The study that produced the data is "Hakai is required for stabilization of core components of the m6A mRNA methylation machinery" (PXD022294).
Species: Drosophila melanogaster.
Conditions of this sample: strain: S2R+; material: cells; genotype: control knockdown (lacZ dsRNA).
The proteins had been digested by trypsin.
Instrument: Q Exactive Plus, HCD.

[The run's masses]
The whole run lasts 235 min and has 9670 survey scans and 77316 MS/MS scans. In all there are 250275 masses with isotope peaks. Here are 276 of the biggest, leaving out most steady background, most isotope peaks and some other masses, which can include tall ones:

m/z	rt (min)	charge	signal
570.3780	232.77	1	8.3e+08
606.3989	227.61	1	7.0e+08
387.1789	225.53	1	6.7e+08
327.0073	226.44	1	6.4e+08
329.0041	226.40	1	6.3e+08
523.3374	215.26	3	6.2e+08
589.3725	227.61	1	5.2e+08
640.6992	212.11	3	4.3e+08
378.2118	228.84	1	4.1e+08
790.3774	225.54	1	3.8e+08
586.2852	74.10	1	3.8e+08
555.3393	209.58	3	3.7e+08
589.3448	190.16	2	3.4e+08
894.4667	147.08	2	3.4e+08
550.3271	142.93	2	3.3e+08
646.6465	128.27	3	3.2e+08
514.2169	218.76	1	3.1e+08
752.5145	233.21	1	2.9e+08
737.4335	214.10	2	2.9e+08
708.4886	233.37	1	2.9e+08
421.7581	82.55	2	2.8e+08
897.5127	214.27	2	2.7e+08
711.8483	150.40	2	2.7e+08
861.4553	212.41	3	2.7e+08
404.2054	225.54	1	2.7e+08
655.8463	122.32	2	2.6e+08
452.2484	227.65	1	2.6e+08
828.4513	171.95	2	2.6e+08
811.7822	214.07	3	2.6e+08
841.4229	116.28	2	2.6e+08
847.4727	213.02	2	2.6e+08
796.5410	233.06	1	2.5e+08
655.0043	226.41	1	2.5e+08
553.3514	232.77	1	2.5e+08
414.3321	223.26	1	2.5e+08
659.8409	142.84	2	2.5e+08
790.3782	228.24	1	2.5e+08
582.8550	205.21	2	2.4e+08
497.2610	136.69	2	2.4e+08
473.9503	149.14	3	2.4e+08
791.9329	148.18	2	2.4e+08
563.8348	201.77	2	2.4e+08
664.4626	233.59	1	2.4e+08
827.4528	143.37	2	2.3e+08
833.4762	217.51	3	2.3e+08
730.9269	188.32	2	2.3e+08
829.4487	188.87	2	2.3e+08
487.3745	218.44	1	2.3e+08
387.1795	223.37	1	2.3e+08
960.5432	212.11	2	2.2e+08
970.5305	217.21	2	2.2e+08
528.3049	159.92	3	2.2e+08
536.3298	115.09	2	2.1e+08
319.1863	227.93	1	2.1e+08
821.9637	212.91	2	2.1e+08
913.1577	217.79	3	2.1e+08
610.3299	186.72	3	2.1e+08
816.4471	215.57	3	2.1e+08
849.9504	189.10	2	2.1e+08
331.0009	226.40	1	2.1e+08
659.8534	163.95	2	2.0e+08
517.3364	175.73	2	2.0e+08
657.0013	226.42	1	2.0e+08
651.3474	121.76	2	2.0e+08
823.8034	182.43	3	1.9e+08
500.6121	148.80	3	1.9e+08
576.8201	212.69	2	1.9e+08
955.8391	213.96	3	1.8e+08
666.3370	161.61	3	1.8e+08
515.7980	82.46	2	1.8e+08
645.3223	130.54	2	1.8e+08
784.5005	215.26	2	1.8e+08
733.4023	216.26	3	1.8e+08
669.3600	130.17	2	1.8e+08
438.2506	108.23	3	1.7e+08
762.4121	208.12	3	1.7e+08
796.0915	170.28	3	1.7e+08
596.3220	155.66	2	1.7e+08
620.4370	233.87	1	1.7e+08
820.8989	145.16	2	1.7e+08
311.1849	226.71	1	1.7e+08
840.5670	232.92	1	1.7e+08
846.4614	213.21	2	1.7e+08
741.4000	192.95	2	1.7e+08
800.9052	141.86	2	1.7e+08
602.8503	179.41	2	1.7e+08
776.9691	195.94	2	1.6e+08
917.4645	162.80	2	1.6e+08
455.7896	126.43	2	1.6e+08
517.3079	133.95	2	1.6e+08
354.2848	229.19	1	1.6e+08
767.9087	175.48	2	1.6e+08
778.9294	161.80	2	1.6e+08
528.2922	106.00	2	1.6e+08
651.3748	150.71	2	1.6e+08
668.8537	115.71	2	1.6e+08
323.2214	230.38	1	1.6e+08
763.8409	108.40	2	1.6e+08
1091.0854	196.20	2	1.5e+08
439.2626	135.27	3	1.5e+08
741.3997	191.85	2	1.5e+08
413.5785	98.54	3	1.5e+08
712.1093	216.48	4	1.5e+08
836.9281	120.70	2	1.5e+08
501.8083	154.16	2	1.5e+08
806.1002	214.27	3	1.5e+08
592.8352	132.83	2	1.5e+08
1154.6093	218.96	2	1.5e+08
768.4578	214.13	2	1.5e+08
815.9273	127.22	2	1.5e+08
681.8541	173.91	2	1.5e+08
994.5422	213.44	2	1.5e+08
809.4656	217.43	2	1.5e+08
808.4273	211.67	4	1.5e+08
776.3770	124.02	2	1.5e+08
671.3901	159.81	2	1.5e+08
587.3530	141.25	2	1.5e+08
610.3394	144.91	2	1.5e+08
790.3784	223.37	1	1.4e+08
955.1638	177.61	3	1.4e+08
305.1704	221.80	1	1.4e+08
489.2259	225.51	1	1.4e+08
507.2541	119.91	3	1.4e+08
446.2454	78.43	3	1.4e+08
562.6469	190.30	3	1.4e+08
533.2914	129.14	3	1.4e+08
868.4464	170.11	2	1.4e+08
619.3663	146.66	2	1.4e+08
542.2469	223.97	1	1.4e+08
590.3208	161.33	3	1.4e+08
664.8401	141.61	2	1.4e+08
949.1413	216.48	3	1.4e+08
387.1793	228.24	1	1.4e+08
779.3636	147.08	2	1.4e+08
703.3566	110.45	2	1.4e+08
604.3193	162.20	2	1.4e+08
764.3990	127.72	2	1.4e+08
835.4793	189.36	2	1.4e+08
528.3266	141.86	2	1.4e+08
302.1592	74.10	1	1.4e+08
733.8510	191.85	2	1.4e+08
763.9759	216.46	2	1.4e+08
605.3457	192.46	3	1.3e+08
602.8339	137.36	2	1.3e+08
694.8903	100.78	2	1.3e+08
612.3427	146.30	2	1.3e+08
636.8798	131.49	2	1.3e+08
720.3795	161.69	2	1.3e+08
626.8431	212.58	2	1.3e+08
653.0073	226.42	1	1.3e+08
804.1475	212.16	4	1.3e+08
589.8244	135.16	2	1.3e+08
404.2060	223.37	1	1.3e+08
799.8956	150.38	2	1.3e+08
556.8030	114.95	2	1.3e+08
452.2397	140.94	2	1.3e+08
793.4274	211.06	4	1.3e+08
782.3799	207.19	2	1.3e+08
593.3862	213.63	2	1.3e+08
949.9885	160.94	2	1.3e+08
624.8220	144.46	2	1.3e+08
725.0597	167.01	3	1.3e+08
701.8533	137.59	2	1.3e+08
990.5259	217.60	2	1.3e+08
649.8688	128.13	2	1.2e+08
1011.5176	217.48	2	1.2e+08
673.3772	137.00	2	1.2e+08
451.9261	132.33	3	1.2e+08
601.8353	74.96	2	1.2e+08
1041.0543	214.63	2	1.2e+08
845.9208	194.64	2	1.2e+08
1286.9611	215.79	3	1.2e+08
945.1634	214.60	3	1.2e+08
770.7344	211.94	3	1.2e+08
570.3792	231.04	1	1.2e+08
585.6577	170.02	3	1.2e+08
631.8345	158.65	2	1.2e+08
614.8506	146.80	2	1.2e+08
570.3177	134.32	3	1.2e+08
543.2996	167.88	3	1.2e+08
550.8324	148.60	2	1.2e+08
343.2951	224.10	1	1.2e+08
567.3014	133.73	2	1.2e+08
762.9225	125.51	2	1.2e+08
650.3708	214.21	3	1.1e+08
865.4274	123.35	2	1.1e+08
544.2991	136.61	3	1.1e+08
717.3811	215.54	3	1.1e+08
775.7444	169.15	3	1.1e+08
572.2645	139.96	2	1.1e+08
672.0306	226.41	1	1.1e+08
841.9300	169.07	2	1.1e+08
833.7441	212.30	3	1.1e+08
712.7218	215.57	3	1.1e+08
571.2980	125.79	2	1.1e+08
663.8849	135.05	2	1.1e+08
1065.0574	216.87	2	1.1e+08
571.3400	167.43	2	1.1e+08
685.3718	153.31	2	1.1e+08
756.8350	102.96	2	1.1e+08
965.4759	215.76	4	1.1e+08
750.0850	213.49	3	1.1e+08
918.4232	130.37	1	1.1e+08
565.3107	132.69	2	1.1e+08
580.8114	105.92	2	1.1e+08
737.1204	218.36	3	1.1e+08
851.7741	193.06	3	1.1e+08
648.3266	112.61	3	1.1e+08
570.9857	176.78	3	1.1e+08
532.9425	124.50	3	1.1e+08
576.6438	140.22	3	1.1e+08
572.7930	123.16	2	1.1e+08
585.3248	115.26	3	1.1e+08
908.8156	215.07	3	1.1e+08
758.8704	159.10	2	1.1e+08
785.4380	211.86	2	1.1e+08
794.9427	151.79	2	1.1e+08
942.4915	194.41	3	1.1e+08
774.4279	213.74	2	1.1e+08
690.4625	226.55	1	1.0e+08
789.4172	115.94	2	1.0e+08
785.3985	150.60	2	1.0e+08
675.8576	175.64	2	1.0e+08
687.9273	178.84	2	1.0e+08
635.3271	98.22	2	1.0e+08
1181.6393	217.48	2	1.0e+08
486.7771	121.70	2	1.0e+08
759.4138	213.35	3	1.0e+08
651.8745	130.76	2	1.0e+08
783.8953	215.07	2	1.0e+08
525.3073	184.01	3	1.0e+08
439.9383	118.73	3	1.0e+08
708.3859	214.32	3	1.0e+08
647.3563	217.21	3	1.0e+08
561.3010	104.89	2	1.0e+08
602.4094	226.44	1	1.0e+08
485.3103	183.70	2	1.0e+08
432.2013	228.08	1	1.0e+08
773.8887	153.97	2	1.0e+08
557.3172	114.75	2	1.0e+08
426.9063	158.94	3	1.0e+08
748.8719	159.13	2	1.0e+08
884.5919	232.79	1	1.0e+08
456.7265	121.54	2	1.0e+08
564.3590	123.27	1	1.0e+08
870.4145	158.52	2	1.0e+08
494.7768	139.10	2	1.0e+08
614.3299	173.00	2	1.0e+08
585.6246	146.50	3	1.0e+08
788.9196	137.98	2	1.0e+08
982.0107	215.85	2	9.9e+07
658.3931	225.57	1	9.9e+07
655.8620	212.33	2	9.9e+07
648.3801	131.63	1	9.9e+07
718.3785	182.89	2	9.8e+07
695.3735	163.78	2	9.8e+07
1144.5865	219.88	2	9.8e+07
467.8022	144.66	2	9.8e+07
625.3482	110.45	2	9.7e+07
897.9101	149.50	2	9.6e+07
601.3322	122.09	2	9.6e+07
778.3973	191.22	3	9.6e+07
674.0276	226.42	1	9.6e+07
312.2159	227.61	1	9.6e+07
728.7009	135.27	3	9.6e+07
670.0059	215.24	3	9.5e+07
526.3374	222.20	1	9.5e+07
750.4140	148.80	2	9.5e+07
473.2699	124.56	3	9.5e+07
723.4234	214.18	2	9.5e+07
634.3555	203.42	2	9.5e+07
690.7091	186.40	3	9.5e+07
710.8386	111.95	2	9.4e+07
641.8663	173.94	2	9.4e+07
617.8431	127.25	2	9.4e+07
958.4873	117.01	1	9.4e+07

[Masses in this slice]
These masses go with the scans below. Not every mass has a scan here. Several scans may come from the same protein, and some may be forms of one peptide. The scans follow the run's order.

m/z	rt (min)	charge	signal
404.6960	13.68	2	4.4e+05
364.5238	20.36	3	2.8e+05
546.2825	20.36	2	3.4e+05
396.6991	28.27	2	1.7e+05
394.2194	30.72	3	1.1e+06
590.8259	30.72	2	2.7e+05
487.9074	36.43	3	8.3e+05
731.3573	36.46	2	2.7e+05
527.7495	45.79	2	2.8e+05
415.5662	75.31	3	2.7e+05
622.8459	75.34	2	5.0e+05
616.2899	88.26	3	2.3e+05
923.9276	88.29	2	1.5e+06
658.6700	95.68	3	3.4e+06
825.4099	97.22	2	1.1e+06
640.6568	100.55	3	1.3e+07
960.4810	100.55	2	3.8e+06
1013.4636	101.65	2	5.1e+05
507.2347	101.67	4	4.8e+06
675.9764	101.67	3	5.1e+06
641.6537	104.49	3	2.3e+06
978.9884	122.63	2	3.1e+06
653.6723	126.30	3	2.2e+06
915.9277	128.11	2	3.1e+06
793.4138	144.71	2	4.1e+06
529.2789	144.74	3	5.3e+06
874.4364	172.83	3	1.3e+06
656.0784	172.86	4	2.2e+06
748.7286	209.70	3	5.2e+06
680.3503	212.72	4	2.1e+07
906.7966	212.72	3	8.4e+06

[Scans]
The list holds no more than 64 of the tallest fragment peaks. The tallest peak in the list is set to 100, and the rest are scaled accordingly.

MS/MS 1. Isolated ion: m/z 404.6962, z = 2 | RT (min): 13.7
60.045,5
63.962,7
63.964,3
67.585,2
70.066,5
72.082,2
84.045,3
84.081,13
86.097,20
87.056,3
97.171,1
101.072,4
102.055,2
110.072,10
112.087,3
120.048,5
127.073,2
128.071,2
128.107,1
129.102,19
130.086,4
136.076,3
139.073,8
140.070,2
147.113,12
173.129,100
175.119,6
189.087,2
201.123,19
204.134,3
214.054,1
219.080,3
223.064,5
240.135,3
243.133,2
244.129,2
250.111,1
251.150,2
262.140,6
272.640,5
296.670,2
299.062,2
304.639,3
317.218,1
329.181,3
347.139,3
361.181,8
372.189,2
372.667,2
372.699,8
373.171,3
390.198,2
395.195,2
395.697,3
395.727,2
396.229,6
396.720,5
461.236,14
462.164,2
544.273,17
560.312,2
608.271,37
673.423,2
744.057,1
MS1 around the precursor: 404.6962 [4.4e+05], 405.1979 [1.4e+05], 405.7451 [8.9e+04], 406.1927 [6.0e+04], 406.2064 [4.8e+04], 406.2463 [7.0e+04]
Best match: SLM[Oxidation]AQDK
Conf.: 99%
Protein: Karst, isoform E (kst, A8JNJ6)
Peaks accounted for: 173.129 is a2, 608.271 is y5, 86.097 is imm L/I, 201.123 is b2, 129.102 is y1-H2O, 544.273 is y5-CH4SO, 461.236 is y4, 84.081 is imm K-NH3, 147.113 is y1, 361.181 is y6^2, 372.699 is p-CH4SO^2, 262.140 is y2, 272.640 is y5-CH4SO^2, 60.045 is a1, 130.086 is y1-NH3, 101.072 is imm Q, 304.639 is y5^2, 84.045 is imm Q-NH3, 373.171 is y3-NH3, 219.080 is int M[Oxidation]A, 347.139 is int M[Oxidation]AQ, 329.181 is y6-CH4SO^2, 462.164 is int M[Oxidation]AQD, 390.198 is y3, 372.189 is y3-H2O, 244.129 is y2-H2O

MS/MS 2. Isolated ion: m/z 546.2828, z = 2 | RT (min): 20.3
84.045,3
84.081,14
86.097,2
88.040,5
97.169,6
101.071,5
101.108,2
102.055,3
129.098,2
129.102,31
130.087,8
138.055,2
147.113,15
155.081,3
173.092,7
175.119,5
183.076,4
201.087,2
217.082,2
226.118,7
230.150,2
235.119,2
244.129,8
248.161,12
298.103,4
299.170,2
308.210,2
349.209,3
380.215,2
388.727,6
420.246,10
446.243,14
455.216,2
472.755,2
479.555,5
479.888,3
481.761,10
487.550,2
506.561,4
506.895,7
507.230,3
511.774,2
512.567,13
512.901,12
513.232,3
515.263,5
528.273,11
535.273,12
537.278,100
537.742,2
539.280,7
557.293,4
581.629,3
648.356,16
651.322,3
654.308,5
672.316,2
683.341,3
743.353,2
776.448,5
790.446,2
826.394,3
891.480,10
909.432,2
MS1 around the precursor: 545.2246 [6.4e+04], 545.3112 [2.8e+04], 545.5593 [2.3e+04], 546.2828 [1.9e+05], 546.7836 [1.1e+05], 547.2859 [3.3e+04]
Best match: EADKIDATTK
Conf.: 99%
Protein: Karst, isoform E (kst, A8JNJ6)
Peaks accounted for: 537.278 is p-H2O^2, 129.102 is y1-H2O, 648.356 is y6, 147.113 is y1, 446.243 is y8^2, 84.081 is imm K-NH3, 248.161 is y2, 535.273 is y5, 420.246 is y4, 481.761 is y9^2, 891.480 is y8, 244.129 is int DK, 130.087 is y1-NH3, 539.280 is b5-H2O, 173.092 is a2, 388.727 is y7^2, 654.308 is b6-H2O, 776.448 is y7, 88.040 is imm D, 557.293 is b5, 183.076 is b2-H2O, 298.103 is b3-H2O, 349.209 is y3, 84.045 is imm E-H2O, 102.055 is a1, 826.394 is b8-H2O, 201.087 is b2, 672.316 is b6, 472.755 is y9-H2O^2, 86.097 is imm L/I, 101.108 is imm K, 230.150 is y2-H2O, 380.215 is y7-NH3^2, 743.353 is b7

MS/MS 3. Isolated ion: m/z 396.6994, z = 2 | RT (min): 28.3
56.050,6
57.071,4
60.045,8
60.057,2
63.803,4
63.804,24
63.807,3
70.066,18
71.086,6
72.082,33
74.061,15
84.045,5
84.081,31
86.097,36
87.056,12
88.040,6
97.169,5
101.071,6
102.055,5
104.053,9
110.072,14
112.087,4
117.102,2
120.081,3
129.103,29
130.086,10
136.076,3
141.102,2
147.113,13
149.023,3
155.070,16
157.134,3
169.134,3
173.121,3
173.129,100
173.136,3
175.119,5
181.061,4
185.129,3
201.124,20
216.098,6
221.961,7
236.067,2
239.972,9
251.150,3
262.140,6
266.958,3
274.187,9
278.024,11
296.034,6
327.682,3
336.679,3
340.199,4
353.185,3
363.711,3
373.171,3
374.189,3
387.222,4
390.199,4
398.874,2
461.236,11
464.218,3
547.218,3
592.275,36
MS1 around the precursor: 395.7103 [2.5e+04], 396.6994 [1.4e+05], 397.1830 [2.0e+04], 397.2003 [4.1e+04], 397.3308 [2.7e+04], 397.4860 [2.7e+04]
Compared with scan 1, this peptide measures about 15.99 Da lighter. Recurring here: that scan's b2, y1, y2, y3 and y4. Shifted by that mass, divided by the ion's charge: that scan's y5 to 592.275, y6^2 to 353.185.
Best match: SLMAQDK
Conf.: 99%
Protein: Karst, isoform E (kst, A8JNJ6)
Peaks accounted for: 173.129 is a2, 592.275 is y5, 86.097 is imm L/I, 84.081 is imm K-NH3, 129.103 is y1-H2O, 201.124 is b2, 147.113 is y1, 461.236 is y4, 130.086 is y1-NH3, 104.053 is imm M, 60.045 is a1, 101.071 is imm Q, 88.040 is imm D, 262.140 is y2, 84.045 is imm Q-NH3, 390.199 is y3, 353.185 is y6^2, 373.171 is y3-NH3

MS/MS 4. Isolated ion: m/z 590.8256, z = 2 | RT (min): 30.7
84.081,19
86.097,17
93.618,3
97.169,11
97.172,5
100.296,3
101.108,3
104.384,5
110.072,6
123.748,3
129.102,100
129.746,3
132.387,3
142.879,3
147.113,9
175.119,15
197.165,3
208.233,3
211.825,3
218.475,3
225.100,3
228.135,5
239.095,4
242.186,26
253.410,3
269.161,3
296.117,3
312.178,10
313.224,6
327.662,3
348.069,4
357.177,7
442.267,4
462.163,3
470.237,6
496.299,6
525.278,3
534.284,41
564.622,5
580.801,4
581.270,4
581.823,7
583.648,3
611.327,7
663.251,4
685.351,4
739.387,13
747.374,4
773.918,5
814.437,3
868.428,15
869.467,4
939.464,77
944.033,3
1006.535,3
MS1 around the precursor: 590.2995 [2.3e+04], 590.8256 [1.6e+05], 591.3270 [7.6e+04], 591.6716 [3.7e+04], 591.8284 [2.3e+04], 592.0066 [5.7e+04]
Best match: LKAEQDAIHR
Conf.: 99%
Protein: Karst, isoform E (kst, A8JNJ6)
Peaks accounted for: 939.464 is y8, 534.284 is y9^2, 242.186 is b2, 84.081 is imm K-NH3, 86.097 is imm L/I, 868.428 is y7, 175.119 is y1, 739.387 is y6, 312.178 is y2, 611.327 is y5, 581.823 is p-H2O^2, 470.237 is y8^2, 110.072 is imm H, 496.299 is y4, 313.224 is b3, 869.467 is b8, 442.267 is b4, 685.351 is b6, 1006.535 is b9, 525.278 is y9-H2O^2, 101.108 is imm K

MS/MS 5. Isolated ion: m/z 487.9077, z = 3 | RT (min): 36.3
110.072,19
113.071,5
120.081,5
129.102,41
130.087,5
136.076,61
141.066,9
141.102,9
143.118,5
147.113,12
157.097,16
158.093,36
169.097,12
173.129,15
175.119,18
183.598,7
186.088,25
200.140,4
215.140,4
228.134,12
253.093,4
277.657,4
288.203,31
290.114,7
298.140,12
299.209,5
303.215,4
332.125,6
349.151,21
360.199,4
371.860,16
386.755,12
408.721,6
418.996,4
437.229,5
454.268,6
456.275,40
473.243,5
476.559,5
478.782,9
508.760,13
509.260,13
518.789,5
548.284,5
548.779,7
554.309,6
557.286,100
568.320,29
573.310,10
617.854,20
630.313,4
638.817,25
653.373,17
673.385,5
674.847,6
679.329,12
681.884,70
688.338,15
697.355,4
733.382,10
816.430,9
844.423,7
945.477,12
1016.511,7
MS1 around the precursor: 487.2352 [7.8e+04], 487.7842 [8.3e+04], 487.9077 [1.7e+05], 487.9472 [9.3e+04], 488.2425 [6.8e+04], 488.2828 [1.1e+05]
Best match: NAYPAEKDNVNAR
Conf.: 99%
Protein: Karst, isoform E (kst, A8JNJ6)
Peaks accounted for: 557.286 is y10^2, 136.076 is imm Y, 158.093 is a2, 638.817 is y11^2, 186.088 is b2, 349.151 is b3, 175.119 is y1, 371.860 is y10^3, 688.338 is y6, 509.260 is y9^2 13C, 508.760 is y9^2, 169.097 is int PA, 298.140 is int PAE, 945.477 is y8, 573.310 is y5, 141.102 is int PA-CO, 816.430 is y7, 1016.511 is y9, 548.779 is y10-NH3^2, 332.125 is b3-NH3, 408.721 is y7^2, 473.243 is y8^2, 548.284 is y10-H2O^2, 360.199 is y3

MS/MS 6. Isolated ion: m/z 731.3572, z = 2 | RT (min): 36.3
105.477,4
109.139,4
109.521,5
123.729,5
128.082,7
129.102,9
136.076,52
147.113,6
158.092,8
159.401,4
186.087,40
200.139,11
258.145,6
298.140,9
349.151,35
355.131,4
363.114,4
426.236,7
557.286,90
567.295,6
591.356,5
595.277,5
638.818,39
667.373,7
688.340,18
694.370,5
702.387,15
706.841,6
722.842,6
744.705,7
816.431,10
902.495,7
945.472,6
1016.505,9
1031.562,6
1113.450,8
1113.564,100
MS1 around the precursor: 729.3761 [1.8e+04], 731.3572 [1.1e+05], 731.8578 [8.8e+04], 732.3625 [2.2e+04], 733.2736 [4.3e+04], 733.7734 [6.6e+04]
Same neutral mass as scan 5, at another charge and at about the same time. The peaks in common include scan 5's b2, b3, y6, y7, y8, y9, y10^2 and y11^2.
Best match: NAYPAEKDNVNAR
Conf.: 99%
Protein: Karst, isoform E (kst, A8JNJ6)
Peaks accounted for: 1113.564 is y10, 557.286 is y10^2, 136.076 is imm Y, 186.087 is b2, 638.818 is y11^2, 349.151 is b3, 688.340 is y6, 816.431 is y7, 1016.505 is y9, 298.140 is int PAE, 158.092 is a2, 426.236 is int PAEK, 258.145 is int EK, 945.472 is y8, 722.842 is p-NH3^2

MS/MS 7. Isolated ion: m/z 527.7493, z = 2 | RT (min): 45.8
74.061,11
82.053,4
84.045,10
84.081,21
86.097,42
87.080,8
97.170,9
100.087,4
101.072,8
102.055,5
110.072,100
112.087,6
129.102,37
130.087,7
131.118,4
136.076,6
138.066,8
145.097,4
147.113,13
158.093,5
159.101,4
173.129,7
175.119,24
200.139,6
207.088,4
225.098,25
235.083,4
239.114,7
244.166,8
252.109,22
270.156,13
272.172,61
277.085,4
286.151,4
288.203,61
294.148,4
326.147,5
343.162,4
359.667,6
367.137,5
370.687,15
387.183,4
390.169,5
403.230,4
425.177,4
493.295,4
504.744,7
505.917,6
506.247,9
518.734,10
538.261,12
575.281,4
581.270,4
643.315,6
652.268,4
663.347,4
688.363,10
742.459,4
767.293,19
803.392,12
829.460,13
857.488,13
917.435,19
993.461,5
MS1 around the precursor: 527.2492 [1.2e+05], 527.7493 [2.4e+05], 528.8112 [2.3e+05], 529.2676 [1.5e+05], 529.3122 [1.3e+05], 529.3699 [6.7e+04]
Best match: HNDLGDDIR
Conf.: 99%
Protein: Karst, isoform E (kst, A8JNJ6)
Peaks accounted for: 110.072 is imm H, 288.203 is y2, 86.097 is imm L/I, 175.119 is y1, 252.109 is b2, 767.293 is b7, 917.435 is y8, 803.392 is y7, 688.363 is y6, 112.087 is imm R-NH3, 367.137 is b3, 158.093 is y1-NH3, 575.281 is y5, 235.083 is b2-NH3, 343.162 is int NDL, 403.230 is y3, 652.268 is b6

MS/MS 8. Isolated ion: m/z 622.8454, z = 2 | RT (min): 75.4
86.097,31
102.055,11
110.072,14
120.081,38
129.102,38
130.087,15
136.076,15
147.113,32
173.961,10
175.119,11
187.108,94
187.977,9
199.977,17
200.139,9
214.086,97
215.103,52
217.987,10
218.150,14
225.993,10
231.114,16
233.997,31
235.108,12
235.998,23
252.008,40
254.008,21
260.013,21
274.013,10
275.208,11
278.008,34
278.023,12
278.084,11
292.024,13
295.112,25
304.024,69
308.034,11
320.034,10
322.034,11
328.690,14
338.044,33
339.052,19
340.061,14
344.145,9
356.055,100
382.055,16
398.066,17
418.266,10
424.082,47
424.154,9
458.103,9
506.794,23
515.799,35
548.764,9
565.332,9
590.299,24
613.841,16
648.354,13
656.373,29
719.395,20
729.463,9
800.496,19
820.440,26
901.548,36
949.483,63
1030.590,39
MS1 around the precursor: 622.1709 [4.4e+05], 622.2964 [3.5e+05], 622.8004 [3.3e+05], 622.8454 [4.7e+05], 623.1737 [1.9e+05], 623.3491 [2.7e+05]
Best match: DVETANNLLKK
Conf.: 99%
Protein: Karst, isoform E (kst, A8JNJ6)
Peaks accounted for: 187.108 is a2, 215.103 is b2, 1030.590 is y9, 129.102 is y1-H2O, 901.548 is y8, 515.799 is y9^2, 147.113 is y1, 86.097 is imm L/I, 506.794 is y9-H2O^2, 800.496 is y7, 613.841 is p-H2O^2, 130.087 is y1-NH3, 102.055 is imm E, 275.208 is y2, 565.332 is y10^2, 729.463 is y6, 344.145 is b3

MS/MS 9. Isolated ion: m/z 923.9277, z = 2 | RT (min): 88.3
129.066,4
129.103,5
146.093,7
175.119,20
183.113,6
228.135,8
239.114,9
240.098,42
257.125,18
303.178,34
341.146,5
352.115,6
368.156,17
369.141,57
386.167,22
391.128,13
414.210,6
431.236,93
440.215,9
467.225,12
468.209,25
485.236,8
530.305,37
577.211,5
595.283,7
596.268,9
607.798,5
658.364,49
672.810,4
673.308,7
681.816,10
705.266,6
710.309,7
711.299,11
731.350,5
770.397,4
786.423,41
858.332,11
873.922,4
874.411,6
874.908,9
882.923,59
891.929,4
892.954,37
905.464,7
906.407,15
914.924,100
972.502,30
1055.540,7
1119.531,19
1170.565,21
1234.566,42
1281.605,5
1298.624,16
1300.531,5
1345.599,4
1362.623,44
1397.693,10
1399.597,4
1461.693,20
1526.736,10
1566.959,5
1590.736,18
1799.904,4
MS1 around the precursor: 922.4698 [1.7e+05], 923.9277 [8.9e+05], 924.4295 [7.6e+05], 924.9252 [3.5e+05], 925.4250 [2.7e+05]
Best match: QQEVQDM[Oxidation]WQQVQQR
Conf.: 99%
Protein: Karst, isoform E (kst, A8JNJ6)
Peaks accounted for: 914.924 is p-H2O^2, 431.236 is y3, 369.141 is b3-NH3, 658.364 is y5, 1362.623 is y10, 1234.566 is y9, 240.098 is b2-NH3, 786.423 is y6, 530.305 is y4, 303.178 is y2, 972.502 is y7, 468.209 is b4-NH3, 386.167 is b3, 1170.565 is y9-CH4SO, 175.119 is y1, 1461.693 is y11, 1119.531 is y8, 1590.736 is y12, 257.125 is b2, 368.156 is b3-H2O, 1298.624 is y10-CH4SO, 391.128 is int QDM[Oxidation], 467.225 is b4-H2O, 711.299 is b6-NH3, 858.332 is b7-NH3, 681.816 is y10^2, 1526.736 is y12-CH4SO, 1397.693 is y11-CH4SO, 596.268 is b5-NH3, 239.114 is b2-H2O, 485.236 is b4, 228.135 is int VQ, 1055.540 is y8-CH4SO, 710.309 is b6-H2O, 595.283 is b5-H2O, 673.308 is y10-NH3^2, 414.210 is y3-NH3, 731.350 is y11^2, 577.211 is int QDM[Oxidation]W, 1300.531 is b10-NH3, 672.810 is y10-H2O^2, 1399.597 is b11-NH3, 891.929 is p-CH4SO^2, 1345.599 is y10-NH3

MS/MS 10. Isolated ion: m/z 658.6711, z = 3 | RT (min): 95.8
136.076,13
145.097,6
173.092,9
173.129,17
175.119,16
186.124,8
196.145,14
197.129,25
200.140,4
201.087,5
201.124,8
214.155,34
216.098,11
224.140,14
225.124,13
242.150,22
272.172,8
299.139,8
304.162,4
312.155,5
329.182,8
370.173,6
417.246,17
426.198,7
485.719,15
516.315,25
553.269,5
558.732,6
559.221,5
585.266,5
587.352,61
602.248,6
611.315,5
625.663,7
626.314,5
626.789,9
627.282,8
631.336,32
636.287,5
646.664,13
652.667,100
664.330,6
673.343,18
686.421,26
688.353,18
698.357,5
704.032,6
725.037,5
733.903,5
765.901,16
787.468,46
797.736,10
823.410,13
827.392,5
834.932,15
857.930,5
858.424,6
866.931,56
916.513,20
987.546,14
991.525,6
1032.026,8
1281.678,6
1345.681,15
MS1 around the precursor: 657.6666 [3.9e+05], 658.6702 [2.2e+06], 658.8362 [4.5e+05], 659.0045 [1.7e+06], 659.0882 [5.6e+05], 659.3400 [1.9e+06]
Best match: QLSDGKPNM[Oxidation]AETVAVIER
Conf.: 99%
Protein: Karst, isoform E (kst, A8JNJ6)
Peaks accounted for: 652.667 is p-H2O^3, 587.352 is y5, 866.931 is y16^2, 787.468 is y7, 214.155 is a2, 686.421 is y6, 516.315 is y4, 242.150 is b2, 916.513 is y8, 673.343 is y12^2, 173.129 is int LS-CO, 417.246 is y3, 175.119 is y1, 765.901 is y14^2, 1345.681 is y12, 834.932 is y16-CH4SO^2, 485.719 is b9-NH3^2, 224.140 is b2-H2O, 987.546 is y9, 225.124 is b2-NH3, 823.410 is y15^2, 173.092 is int AE-CO, 186.124 is int GK, 201.124 is int LS, 329.182 is b3, 426.198 is b4-H2O, 1281.678 is y12-CH4SO, 858.424 is y16-NH3^2, 611.315 is b6-H2O, 201.087 is int AE, 585.266 is b11-H2O^2, 636.287 is b12-NH3^2, 559.221 is int PNM[Oxidation]AE, 312.155 is b3-NH3, 733.903 is y14-CH4SO^2, 857.930 is y16-H2O^2, 304.162 is y2

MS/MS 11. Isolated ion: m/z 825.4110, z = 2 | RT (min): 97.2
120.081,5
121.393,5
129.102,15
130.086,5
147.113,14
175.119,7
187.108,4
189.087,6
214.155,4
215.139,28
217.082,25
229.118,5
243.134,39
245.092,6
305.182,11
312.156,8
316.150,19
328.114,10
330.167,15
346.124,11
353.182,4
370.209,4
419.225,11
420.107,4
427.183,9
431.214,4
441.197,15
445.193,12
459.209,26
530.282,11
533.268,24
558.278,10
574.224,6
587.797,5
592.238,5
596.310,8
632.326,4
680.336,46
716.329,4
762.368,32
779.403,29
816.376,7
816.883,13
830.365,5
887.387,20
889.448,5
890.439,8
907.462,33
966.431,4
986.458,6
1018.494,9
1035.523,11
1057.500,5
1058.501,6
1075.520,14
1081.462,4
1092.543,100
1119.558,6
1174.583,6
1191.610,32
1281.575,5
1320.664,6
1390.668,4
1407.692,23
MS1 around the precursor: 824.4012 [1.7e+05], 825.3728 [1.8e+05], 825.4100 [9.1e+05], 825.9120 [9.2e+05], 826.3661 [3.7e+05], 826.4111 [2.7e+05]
Best match: IESEVGQQVFNNSAK
Conf.: 99%
Protein: Karst, isoform E (kst, A8JNJ6)
Peaks accounted for: 1092.543 is y10, 680.336 is y6, 243.134 is b2, 907.462 is y8, 1191.610 is y11, 779.403 is y7, 215.139 is a2, 459.209 is b4, 217.082 is int ES, 533.268 is y5, 1407.692 is y13, 316.150 is int SEV, 330.167 is b3, 441.197 is b4-H2O, 129.102 is y1-H2O, 147.113 is y1, 1075.520 is y10-NH3, 445.193 is int ESEV, 346.124 is int ESE, 419.225 is y4, 305.182 is y3, 530.282 is a5, 1035.523 is y9, 328.114 is int ESE-H2O, 558.278 is b5, 1018.494 is y9-NH3, 596.310 is y11^2, 312.156 is b3-H2O, 890.439 is y8-NH3, 1174.583 is y11-NH3, 1320.664 is y12, 189.087 is int ES-CO, 120.081 is imm F, 130.086 is y1-NH3, 229.118 is int EV, 587.797 is y11-NH3^2, 889.448 is y8-H2O, 1390.668 is y13-NH3, 431.214 is a4

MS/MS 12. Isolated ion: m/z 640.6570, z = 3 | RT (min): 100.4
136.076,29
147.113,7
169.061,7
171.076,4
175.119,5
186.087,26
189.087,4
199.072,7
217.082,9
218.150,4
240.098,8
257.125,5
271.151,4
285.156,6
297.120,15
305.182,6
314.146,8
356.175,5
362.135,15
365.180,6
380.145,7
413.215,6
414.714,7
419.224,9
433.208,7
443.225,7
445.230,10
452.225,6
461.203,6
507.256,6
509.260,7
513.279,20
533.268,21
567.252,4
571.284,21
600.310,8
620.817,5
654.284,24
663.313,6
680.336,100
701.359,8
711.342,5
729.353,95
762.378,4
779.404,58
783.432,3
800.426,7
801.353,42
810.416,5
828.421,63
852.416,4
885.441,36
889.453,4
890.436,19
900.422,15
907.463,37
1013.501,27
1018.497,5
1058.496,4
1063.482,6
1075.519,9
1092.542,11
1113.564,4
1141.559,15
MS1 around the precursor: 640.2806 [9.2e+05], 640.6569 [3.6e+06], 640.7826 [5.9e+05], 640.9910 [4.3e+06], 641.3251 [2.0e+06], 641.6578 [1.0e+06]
Against scan 11, this peptide measures about 270.14 Da heavier. Recurring here: that scan's y1, y3, y4, y5, y6, y7, y8 and y10. Shifted by that mass: scan 11's b2 to 513.279 (b4 here), b3 to 600.310 (b5 here), b4 to 729.353 (b6 here), b5 to 828.421 (b7 here).
Best match: NRIESEVGQQVFNNSAK
Conf.: 99%
Protein: Karst, isoform E (kst, A8JNJ6)
Peaks accounted for: 680.336 is y6, 729.353 is b6, 828.421 is b7, 779.404 is y7, 907.463 is y8, 885.441 is b8, 1013.501 is b9, 186.087 is int GQ, 533.268 is y5, 571.284 is b10^2, 513.279 is b4, 890.436 is y8-NH3, 1141.559 is b10, 1092.542 is y10, 445.230 is y8-H2O^2, 217.082 is int ES, 1075.519 is y10-NH3, 419.224 is y4, 314.146 is int GQQ, 600.310 is b5, 701.359 is a6, 414.714 is b7^2, 199.072 is int ES-H2O, 443.225 is b8^2, 800.426 is a7, 147.113 is y1, 509.260 is y9-H2O^2, 305.182 is y3, 413.215 is int VGQQ, 365.180 is b6^2, 663.313 is y6-NH3, 285.156 is int VGQ, 507.256 is b9^2, 620.817 is b11^2, 1018.497 is y9-NH3, 257.125 is int QQ, 356.175 is b6-H2O^2, 711.342 is b6-H2O, 810.416 is b7-H2O, 218.150 is y2, 271.151 is b2, 889.453 is y8-H2O, 1113.564 is a10, 189.087 is int ES-CO, 762.378 is y7-NH3

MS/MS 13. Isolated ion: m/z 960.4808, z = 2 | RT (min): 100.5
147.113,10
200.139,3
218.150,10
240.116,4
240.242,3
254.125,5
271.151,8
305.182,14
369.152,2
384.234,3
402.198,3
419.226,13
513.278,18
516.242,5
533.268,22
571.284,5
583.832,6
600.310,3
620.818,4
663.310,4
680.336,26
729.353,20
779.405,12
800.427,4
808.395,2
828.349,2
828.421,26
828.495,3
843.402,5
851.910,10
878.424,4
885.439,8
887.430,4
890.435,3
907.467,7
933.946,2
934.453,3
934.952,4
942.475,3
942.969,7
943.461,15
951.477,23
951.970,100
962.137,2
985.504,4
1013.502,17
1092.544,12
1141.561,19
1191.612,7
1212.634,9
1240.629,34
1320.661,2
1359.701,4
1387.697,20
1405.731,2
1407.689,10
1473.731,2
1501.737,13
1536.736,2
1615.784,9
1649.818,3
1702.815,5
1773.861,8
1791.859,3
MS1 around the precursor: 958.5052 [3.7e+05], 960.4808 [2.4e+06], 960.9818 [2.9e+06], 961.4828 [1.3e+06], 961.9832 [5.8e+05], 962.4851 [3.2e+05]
The same neutral mass as scan 12, at another charge and at about the same time. The peaks in common include scan 12's y2, y3, y4, y5, y6, y7, y8 and y10.
Best match: NRIESEVGQQVFNNSAK
Conf.: 99%
Protein: Karst, isoform E (kst, A8JNJ6)
Peaks accounted for: 951.970 is p-NH3^2, 1240.629 is b11, 680.336 is y6, 828.421 is b7, 951.477 is p-H2O^2, 533.268 is y5, 729.353 is b6, 1387.697 is b12, 1141.561 is b10, 513.278 is b4, 1013.502 is b9, 305.182 is y3, 419.226 is y4, 1501.737 is b13, 1092.544 is y10, 779.405 is y7, 851.910 is b15^2, 218.150 is y2, 147.113 is y1, 1407.689 is y13, 1212.634 is a11, 1615.784 is b14, 1773.861 is b16, 271.151 is b2, 885.439 is b8, 907.467 is y8, 1191.612 is y11, 254.125 is b2-NH3, 571.284 is b10^2, 1702.815 is b15, 516.242 is y5-NH3, 843.402 is b15-NH3^2, 663.310 is y6-NH3, 878.424 is b16-H2O^2, 800.427 is a7, 1359.701 is a12, 985.504 is a9, 887.430 is b16^2, 620.818 is b11^2, 402.198 is y4-NH3, 384.234 is b3, 600.310 is b5, 890.435 is y8-NH3, 200.139 is y2-H2O, 1649.818 is y15, 1536.736 is y14, 808.395 is b14^2, 1320.661 is y12

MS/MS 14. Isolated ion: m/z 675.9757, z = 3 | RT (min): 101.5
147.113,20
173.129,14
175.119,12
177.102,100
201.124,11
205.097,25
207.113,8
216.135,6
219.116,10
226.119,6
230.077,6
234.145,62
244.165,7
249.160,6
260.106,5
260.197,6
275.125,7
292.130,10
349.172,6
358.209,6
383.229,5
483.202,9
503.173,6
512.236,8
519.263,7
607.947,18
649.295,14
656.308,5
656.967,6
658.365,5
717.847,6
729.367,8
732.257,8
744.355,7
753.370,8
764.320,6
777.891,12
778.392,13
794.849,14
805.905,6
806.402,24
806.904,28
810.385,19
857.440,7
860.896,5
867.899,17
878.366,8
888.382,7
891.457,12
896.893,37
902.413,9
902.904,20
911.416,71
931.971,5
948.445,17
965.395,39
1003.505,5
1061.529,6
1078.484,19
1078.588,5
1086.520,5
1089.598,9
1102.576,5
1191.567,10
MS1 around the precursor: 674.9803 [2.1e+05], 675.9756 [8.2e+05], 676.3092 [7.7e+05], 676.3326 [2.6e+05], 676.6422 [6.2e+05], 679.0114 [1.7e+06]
Best match: GFSDNADKLISNDHYDSK
Conf.: 99%
Protein: Karst, isoform E (kst, A8JNJ6)
Peaks accounted for: 177.102 is a2, 911.416 is y16^2, 234.145 is y2, 965.395 is y8, 896.893 is b16^2, 205.097 is b2, 902.904 is y16-NH3^2, 147.113 is y1, 810.385 is y14^2, 1078.484 is y9, 607.947 is y16^3, 867.899 is y15^2, 948.445 is b9, 173.129 is int IS-CO, 649.295 is y5, 201.124 is int IS, 1191.567 is y10, 292.130 is b3, 483.202 is y8^2, 902.413 is y16-H2O^2, 878.366 is y7, 512.236 is y4, 753.370 is y13^2, 888.382 is b16-NH3^2, 744.355 is y13-H2O^2, 1061.529 is b10, 230.077 is int DN, 349.172 is y3, 216.135 is y2-H2O, 764.320 is y6, 656.967 is y17^3, 717.847 is y12^2

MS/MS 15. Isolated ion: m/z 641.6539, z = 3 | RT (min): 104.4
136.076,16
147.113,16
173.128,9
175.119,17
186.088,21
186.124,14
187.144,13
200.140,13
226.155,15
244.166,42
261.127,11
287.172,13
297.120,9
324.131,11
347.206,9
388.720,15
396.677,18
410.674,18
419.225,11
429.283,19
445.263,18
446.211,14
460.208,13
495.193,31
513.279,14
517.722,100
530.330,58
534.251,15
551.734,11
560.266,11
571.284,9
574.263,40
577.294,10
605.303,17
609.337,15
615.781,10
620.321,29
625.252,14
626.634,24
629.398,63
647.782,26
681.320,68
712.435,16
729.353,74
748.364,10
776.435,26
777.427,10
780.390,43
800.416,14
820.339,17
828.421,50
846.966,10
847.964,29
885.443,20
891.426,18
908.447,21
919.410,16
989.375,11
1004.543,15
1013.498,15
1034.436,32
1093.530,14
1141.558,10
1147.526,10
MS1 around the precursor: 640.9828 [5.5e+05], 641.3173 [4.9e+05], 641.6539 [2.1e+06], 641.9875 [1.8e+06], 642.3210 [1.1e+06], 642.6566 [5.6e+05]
Best match: NRIESEVGQQVFN[Deamidated]NSAK via the M+2 peak
Conf.: 85%
Also possible: anything else (prob. 15%)
Protein: Karst, isoform E (kst, A8JNJ6)
Peaks accounted for: 729.353 is b6, 681.320 is y6, 828.421 is b7, 780.390 is y7, 908.447 is y8, 885.443 is b8, 891.426 is y8-NH3, 147.113 is y1, 1013.498 is b9, 534.251 is y5, 446.211 is y8-NH3^2, 1093.530 is y10, 513.279 is b4, 200.140 is y2-H2O, 287.172 is y3-H2O, 419.225 is y4, 1141.558 is b10, 571.284 is b10^2

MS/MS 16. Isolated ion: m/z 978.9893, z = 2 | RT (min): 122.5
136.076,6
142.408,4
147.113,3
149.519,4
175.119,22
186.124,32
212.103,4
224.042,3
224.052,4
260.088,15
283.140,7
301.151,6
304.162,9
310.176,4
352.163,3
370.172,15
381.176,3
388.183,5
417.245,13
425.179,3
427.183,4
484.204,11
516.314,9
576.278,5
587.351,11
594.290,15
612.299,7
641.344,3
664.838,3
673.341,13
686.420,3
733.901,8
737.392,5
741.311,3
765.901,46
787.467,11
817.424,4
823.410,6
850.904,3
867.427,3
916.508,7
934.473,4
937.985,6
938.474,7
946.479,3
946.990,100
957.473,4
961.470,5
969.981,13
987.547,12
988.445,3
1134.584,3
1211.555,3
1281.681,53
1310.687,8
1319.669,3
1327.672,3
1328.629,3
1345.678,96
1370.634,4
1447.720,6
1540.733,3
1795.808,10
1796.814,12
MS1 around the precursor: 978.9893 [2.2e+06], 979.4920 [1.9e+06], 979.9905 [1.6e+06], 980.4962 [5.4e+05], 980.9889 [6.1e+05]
Compared with scan 10, this peptide measures about 17.03 Da lighter. Shared peaks include that scan's y5, y6, y7, y8, y9, y12, y12^2 and y14^2.
Best match: [Gln->pyro-Glu]-QLSDGKPNM[Oxidation]AETVAVIER
Conf.: 99%
Protein: Karst, isoform E (kst, A8JNJ6)
Peaks accounted for: 946.990 is p-CH4SO^2, 1345.678 is y12, 1281.681 is y12-CH4SO, 765.901 is y14^2, 186.124 is int GK, 175.119 is y1, 260.088 is int SDG, 594.290 is b6-H2O, 969.981 is p-H2O^2, 417.245 is y3, 673.341 is y12^2, 987.547 is y9, 787.467 is y7, 484.204 is b5, 587.351 is y5, 516.314 is y4, 304.162 is y2, 733.901 is y14-CH4SO^2, 916.508 is y8, 612.299 is b6, 301.151 is int DGK, 388.183 is int SDGK, 737.392 is y13^2, 427.183 is b4, 212.103 is int PN, 1370.634 is b13, 1540.733 is b15, 686.420 is y6, 641.344 is y12-CH4SO^2, 1327.672 is y12-H2O, 1134.584 is y10

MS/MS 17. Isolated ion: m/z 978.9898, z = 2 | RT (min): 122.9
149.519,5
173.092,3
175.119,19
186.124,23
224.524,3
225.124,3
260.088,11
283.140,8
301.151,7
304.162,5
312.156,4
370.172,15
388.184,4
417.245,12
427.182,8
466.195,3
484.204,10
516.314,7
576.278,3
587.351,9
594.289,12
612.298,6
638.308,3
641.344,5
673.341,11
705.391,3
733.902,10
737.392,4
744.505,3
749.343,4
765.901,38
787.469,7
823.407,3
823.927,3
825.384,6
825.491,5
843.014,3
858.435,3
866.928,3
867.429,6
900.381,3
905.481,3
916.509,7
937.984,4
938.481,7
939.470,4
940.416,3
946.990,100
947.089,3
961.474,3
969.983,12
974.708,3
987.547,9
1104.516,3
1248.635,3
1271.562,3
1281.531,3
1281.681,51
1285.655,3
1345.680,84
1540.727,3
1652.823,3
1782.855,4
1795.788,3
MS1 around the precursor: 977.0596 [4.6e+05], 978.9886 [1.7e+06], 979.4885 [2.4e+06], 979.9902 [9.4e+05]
Same precursor as scan 16 and at about the same time. The peaks in common include that scan's y5, y7, y8, y9, y12, y12^2, y13^2 and y14^2.
Best match: [Gln->pyro-Glu]-QLSDGKPNM[Oxidation]AETVAVIER
Conf.: 99%
Protein: Karst, isoform E (kst, A8JNJ6)
Peaks accounted for: 946.990 is p-CH4SO^2, 1345.680 is y12, 1281.681 is y12-CH4SO, 765.901 is y14^2, 186.124 is int GK, 175.119 is y1, 594.289 is b6-H2O, 969.983 is p-H2O^2, 417.245 is y3, 260.088 is int SDG, 673.341 is y12^2, 484.204 is b5, 733.902 is y14-CH4SO^2, 587.351 is y5, 987.547 is y9, 427.182 is b4, 516.314 is y4, 301.151 is int DGK, 916.509 is y8, 787.469 is y7, 867.429 is y16^2 13C, 612.298 is b6, 304.162 is y2, 641.344 is y12-CH4SO^2, 312.156 is b3, 388.184 is int SDGK, 737.392 is y13^2, 1782.855 is b17, 225.124 is b2, 1540.727 is b15, 466.195 is b5-H2O, 1271.562 is b12, 705.391 is y13-CH4SO^2, 866.928 is y16^2, 1248.635 is y11

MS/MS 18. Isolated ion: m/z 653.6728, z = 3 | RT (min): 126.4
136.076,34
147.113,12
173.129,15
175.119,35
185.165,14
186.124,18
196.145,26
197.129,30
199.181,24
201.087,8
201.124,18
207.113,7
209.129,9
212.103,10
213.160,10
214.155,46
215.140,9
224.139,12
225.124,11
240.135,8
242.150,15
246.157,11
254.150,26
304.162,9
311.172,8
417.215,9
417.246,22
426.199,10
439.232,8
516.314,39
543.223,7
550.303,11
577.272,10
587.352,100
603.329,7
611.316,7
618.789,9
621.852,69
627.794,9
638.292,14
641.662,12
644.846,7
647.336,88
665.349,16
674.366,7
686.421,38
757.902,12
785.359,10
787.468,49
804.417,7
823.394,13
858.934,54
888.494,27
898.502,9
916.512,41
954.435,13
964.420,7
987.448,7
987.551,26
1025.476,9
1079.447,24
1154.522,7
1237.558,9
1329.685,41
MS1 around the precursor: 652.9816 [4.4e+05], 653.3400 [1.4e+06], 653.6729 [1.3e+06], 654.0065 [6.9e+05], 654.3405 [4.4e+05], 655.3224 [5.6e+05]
Best match: QLSDGKPNMAETVAVIER via the M+1 peak
Conf.: 99%
Protein: Karst, isoform E (kst, A8JNJ6)
Peaks accounted for: 587.352 is y5, 647.336 is p-H2O^3, 858.934 is y16^2, 787.468 is y7, 214.155 is a2, 1329.685 is y12, 916.512 is y8, 516.314 is y4, 686.421 is y6, 175.119 is y1, 987.551 is y9, 417.246 is y3, 186.124 is int GK, 201.124 is int LS, 665.349 is y12^2, 173.129 is int LS-CO, 242.150 is b2, 185.165 is int VI-CO, 823.394 is b8-NH3, 954.435 is b9-NH3, 224.139 is b2-H2O, 757.902 is y14^2, 225.124 is b2-NH3, 426.199 is b4-H2O, 212.103 is int PN, 577.272 is b11-H2O^2, 213.160 is int VI, 209.129 is y3^2, 627.794 is b12-H2O^2, 304.162 is y2, 898.502 is y8-H2O, 1025.476 is b10-NH3, 311.172 is b3-H2O, 201.087 is int AE, 543.223 is int PNMAE, 1154.522 is b11-NH3, 611.316 is b6-H2O

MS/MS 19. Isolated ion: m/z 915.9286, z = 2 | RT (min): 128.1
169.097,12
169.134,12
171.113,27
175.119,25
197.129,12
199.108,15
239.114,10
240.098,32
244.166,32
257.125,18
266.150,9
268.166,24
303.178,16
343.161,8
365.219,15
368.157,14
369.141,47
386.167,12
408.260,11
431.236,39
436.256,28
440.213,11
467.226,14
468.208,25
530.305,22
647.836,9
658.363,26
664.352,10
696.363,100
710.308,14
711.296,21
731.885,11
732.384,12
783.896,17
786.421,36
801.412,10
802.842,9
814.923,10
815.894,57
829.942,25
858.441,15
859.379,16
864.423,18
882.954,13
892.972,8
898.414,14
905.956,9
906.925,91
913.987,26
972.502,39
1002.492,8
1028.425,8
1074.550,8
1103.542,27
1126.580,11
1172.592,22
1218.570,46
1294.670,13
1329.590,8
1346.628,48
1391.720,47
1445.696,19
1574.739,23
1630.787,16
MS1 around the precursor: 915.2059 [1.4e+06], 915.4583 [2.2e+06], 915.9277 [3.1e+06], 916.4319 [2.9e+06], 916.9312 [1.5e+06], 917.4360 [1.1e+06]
Compared with scan 9, the neutral mass is about 16.00 Da lighter. Recurring here: that scan's b3, y1, y2, y3, y4, y5, y6 and y7. Moved by the same mass: scan 9's y8 to 1103.542, y9 to 1218.570, y10 to 1346.628, y11 to 1445.696, y12 to 1574.739.
Best match: QQEVQDMWQQVQQR
Conf.: 99%
Protein: Karst, isoform E (kst, A8JNJ6)
Peaks accounted for: 906.925 is p-H2O^2, 1346.628 is y10, 369.141 is b3-NH3, 1218.570 is y9, 431.236 is y3, 972.502 is y7, 786.421 is y6, 240.098 is b2-NH3, 1103.542 is y8, 658.363 is y5, 468.208 is b4-NH3, 175.119 is y1, 1574.739 is y12, 530.305 is y4, 711.296 is b6-NH3, 1445.696 is y11, 257.125 is b2, 303.178 is y2, 710.308 is b6-H2O, 368.157 is b3-H2O, 467.226 is b4-H2O, 386.167 is b3, 239.114 is b2-H2O, 1329.590 is y10-NH3, 343.161 is int VQD

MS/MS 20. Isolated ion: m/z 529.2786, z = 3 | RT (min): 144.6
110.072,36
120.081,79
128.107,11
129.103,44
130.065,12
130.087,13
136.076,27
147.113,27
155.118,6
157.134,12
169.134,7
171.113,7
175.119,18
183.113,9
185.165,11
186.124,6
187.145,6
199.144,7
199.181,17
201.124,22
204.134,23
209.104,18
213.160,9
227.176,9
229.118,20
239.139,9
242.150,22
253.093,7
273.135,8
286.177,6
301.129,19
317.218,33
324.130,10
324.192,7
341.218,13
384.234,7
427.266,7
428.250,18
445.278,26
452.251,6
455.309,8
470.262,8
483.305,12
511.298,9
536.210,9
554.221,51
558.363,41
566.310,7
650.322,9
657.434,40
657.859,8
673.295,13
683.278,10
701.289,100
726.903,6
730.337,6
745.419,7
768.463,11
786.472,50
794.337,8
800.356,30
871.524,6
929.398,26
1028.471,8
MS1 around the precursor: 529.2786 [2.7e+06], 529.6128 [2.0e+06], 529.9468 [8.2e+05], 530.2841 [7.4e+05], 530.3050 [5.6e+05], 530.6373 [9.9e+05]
Best match: AHDTEFVEVIQLGK
Conf.: 99%
Protein: Karst, isoform E (kst, A8JNJ6)
Peaks accounted for: 701.289 is b6, 120.081 is imm F, 554.221 is b5, 786.472 is y7, 129.103 is y1-H2O, 558.363 is y5, 657.434 is y6, 110.072 is imm H, 317.218 is y3, 800.356 is b7, 147.113 is y1, 929.398 is b8, 445.278 is y4, 204.134 is y2, 201.124 is int VE-CO, 242.150 is int IQ, 229.118 is int VE, 428.250 is y4-NH3, 209.104 is b2, 130.087 is y1-NH3, 341.218 is int VIQ, 673.295 is a6, 768.463 is y7-H2O, 185.165 is int VI-CO, 324.130 is b3, 683.278 is b6-H2O, 213.160 is int VI, 536.210 is b5-H2O, 1028.471 is b9, 470.262 is int EVIQ, 427.266 is y4-H2O, 171.113 is int LG, 253.093 is int HD, 186.124 is y2-H2O

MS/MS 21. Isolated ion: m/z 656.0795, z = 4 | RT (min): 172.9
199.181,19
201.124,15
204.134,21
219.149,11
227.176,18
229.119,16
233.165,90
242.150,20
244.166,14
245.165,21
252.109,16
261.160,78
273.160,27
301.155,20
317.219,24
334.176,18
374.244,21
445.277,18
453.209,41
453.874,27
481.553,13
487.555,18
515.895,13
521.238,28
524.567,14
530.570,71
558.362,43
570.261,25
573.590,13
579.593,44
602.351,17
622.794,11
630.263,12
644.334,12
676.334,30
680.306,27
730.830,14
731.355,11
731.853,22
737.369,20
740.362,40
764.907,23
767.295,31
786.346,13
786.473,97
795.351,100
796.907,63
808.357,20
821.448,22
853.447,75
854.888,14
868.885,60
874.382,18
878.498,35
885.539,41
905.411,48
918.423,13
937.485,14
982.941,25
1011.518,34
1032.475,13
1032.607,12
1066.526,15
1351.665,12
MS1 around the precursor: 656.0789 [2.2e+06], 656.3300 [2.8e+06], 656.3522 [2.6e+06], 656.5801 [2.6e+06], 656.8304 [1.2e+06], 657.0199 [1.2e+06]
Relative to scan 20, the neutral mass is about 1035.47 Da heavier. Shared peaks include that scan's y2, y3, y4, y5 and y7.
Best match: HNDLGDDIRAHDTEFVEVIQLGK
Conf.: 99%
Protein: Karst, isoform E (kst, A8JNJ6)
Peaks accounted for: 795.351 is b14^2, 786.473 is y7, 530.570 is b14^3, 868.885 is b15^2, 579.593 is b15^3, 558.362 is y5, 885.539 is y8, 767.295 is b7, 453.874 is b12^3, 680.306 is b12^2, 982.941 is b17^2, 317.219 is y3, 204.134 is y2, 242.150 is int IQ, 487.555 is b13^3, 445.277 is y4, 252.109 is b2, 229.119 is int DL, 201.124 is int DL-CO, 730.830 is b13^2, 786.346 is b14-H2O^2, 1032.475 is b18^2, 918.423 is b16^2, 1032.607 is y9, 622.794 is b11^2
Probably co-isolated: FLILQGEVESIAM[Oxidation]M[Oxidation]KPK, 3+, precursor 656.02. Ions: 244.166 is y2, 261.160 is b2, 374.244 is b3, 737.369 is y6, 937.485 is y8, 1066.526 is y9, 1351.665 is y12

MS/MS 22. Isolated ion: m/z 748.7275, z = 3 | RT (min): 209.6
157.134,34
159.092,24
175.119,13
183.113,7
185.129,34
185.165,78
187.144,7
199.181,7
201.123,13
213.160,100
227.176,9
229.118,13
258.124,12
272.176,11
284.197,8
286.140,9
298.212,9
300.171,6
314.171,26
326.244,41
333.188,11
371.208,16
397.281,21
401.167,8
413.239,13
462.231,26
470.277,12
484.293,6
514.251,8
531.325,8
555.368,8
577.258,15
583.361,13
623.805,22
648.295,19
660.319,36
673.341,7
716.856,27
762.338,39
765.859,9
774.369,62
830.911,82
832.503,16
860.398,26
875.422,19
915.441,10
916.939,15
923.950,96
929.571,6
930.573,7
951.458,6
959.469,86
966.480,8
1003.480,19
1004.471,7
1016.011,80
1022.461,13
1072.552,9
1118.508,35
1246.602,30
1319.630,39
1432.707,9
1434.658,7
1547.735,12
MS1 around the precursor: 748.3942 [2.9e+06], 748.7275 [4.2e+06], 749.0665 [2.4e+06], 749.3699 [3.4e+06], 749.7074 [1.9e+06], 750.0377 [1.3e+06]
Best match: VLLAWIDSVKDQLNADESAR via the M+1 peak
Conf.: 99%
Protein: Karst, isoform E (kst, A8JNJ6)
Peaks accounted for: 213.160 is b2, 923.950 is y16^2, 959.469 is y17^2, 830.911 is y15^2, 1016.011 is y18^2, 185.165 is a2, 774.369 is y14^2, 326.244 is b3, 762.338 is y7, 1118.508 is y10, 157.134 is int LA-CO, 185.129 is int LA, 1246.602 is y11, 716.856 is y13^2, 462.231 is y4, 159.092 is imm W, 623.805 is y11^2, 397.281 is b4, 875.422 is y8, 1003.480 is y9, 648.295 is y6, 371.208 is int LAW, 577.258 is y5, 175.119 is y1, 201.123 is int ID-CO, 583.361 is b5, 229.118 is int ID, 258.124 is int AW, 1547.735 is y14, 272.176 is int WI-CO, 333.188 is y3, 915.441 is y16-NH3^2, 1432.707 is y13, 227.176 is int LL, 765.859 is y14-NH3^2, 298.212 is int LLA, 1072.552 is y19^2, 555.368 is a5, 673.341 is y12^2, 199.181 is int LL-CO, 300.171 is int WI, 484.293 is int LLAW

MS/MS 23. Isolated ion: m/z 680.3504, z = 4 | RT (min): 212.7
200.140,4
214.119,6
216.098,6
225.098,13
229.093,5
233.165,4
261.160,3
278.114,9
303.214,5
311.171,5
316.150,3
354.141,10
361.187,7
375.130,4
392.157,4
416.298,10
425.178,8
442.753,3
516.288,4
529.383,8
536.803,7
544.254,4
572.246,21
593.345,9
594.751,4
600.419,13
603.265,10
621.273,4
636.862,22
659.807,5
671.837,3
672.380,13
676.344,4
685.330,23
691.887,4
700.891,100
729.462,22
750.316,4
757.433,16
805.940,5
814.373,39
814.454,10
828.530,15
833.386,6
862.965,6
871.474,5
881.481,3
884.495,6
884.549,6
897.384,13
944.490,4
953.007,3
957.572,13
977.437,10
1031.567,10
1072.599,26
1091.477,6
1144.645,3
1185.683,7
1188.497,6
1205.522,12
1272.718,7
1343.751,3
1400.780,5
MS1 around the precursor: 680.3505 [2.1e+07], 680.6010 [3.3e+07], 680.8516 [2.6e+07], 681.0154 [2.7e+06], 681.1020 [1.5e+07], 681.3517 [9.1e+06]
Best match: SHEAFLEYNNLGASLDEVEAILKR
Conf.: 99%
Protein: Karst, isoform E (kst, A8JNJ6)
Peaks accounted for: 700.891 is y13^2, 814.373 is b7, 1072.599 is y9, 685.330 is b6, 636.862 is y11^2, 729.462 is y6, 572.246 is b5, 757.433 is y14^2, 828.530 is y7, 957.572 is y8, 225.098 is b2, 672.380 is y12^2, 600.419 is y5, 1205.522 is b10, 603.265 is b10^2, 814.454 is y15^2, 977.437 is b8, 416.298 is y3, 354.141 is b3, 278.114 is int YN, 593.345 is y10^2, 425.178 is b4, 529.383 is y4, 536.803 is y9^2, 1272.718 is y11, 1185.683 is y10, 216.098 is int GAS, 1188.497 is b10-NH3, 1091.477 is b9, 862.965 is y16-NH3^2, 871.474 is y16^2, 659.807 is b11^2, 1400.780 is y13, 229.093 is int NN, 805.940 is y15-NH3^2, 303.214 is y2, 691.887 is y13-H2O^2, 944.490 is y17-NH3^2, 200.140 is y3-NH3^2, 392.157 is int YNN, 544.254 is a5, 594.751 is b10-NH3^2, 233.165 is int FL-CO, 261.160 is int FL, 316.150 is int SLD, 953.007 is y17^2, 1343.751 is y12

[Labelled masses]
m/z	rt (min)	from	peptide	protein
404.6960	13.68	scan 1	SLM[Oxidation]AQDK	kst
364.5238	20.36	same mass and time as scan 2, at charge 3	EADKIDATTK	kst
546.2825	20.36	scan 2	EADKIDATTK	kst
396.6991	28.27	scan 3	SLMAQDK	kst
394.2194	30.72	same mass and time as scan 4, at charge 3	LKAEQDAIHR	kst
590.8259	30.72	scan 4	LKAEQDAIHR	kst
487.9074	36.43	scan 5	NAYPAEKDNVNAR	kst
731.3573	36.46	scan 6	NAYPAEKDNVNAR	kst
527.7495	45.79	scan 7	HNDLGDDIR	kst
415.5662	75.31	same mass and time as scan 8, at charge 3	DVETANNLLKK	kst
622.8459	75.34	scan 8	DVETANNLLKK	kst
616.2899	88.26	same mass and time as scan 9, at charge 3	QQEVQDM[Oxidation]WQQVQQR	kst
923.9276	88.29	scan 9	QQEVQDM[Oxidation]WQQVQQR	kst
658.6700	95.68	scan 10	QLSDGKPNM[Oxidation]AETVAVIER	kst
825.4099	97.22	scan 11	IESEVGQQVFNNSAK	kst
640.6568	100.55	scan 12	NRIESEVGQQVFNNSAK	kst
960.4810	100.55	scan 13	NRIESEVGQQVFNNSAK	kst
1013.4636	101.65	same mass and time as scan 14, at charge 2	GFSDNADKLISNDHYDSK	kst
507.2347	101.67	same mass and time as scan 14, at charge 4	GFSDNADKLISNDHYDSK	kst
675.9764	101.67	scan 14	GFSDNADKLISNDHYDSK	kst
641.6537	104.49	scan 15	NRIESEVGQQVFN[Deamidated]NSAK via the M+2 peak	kst
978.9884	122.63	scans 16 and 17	[Gln->pyro-Glu]-QLSDGKPNM[Oxidation]AETVAVIER	kst
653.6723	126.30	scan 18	QLSDGKPNMAETVAVIER via the M+1 peak	kst
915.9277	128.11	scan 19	QQEVQDMWQQVQQR	kst
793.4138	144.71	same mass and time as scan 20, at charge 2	AHDTEFVEVIQLGK	kst
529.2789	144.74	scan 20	AHDTEFVEVIQLGK	kst
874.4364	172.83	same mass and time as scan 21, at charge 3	HNDLGDDIRAHDTEFVEVIQLGK	kst
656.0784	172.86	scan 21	HNDLGDDIRAHDTEFVEVIQLGK	kst
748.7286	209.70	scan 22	VLLAWIDSVKDQLNADESAR via the M+1 peak	kst
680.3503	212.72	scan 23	SHEAFLEYNNLGASLDEVEAILKR	kst
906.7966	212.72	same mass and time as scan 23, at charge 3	SHEAFLEYNNLGASLDEVEAILKR	kst

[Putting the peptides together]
- Scans 1, 2, 3, 4, 5, 6, 7, 8, 9, 10, 11, 12, 13, 14, 15, 16, 17, 18, 19, 20, 21, 22 and 23: 15 peptides of Karst, isoform E (kst, A8JNJ6). These scans cover residues 1199-1225, 1231-1329, 1350-1383, 1390-1396 and 1400-1417 of its 4337 residues.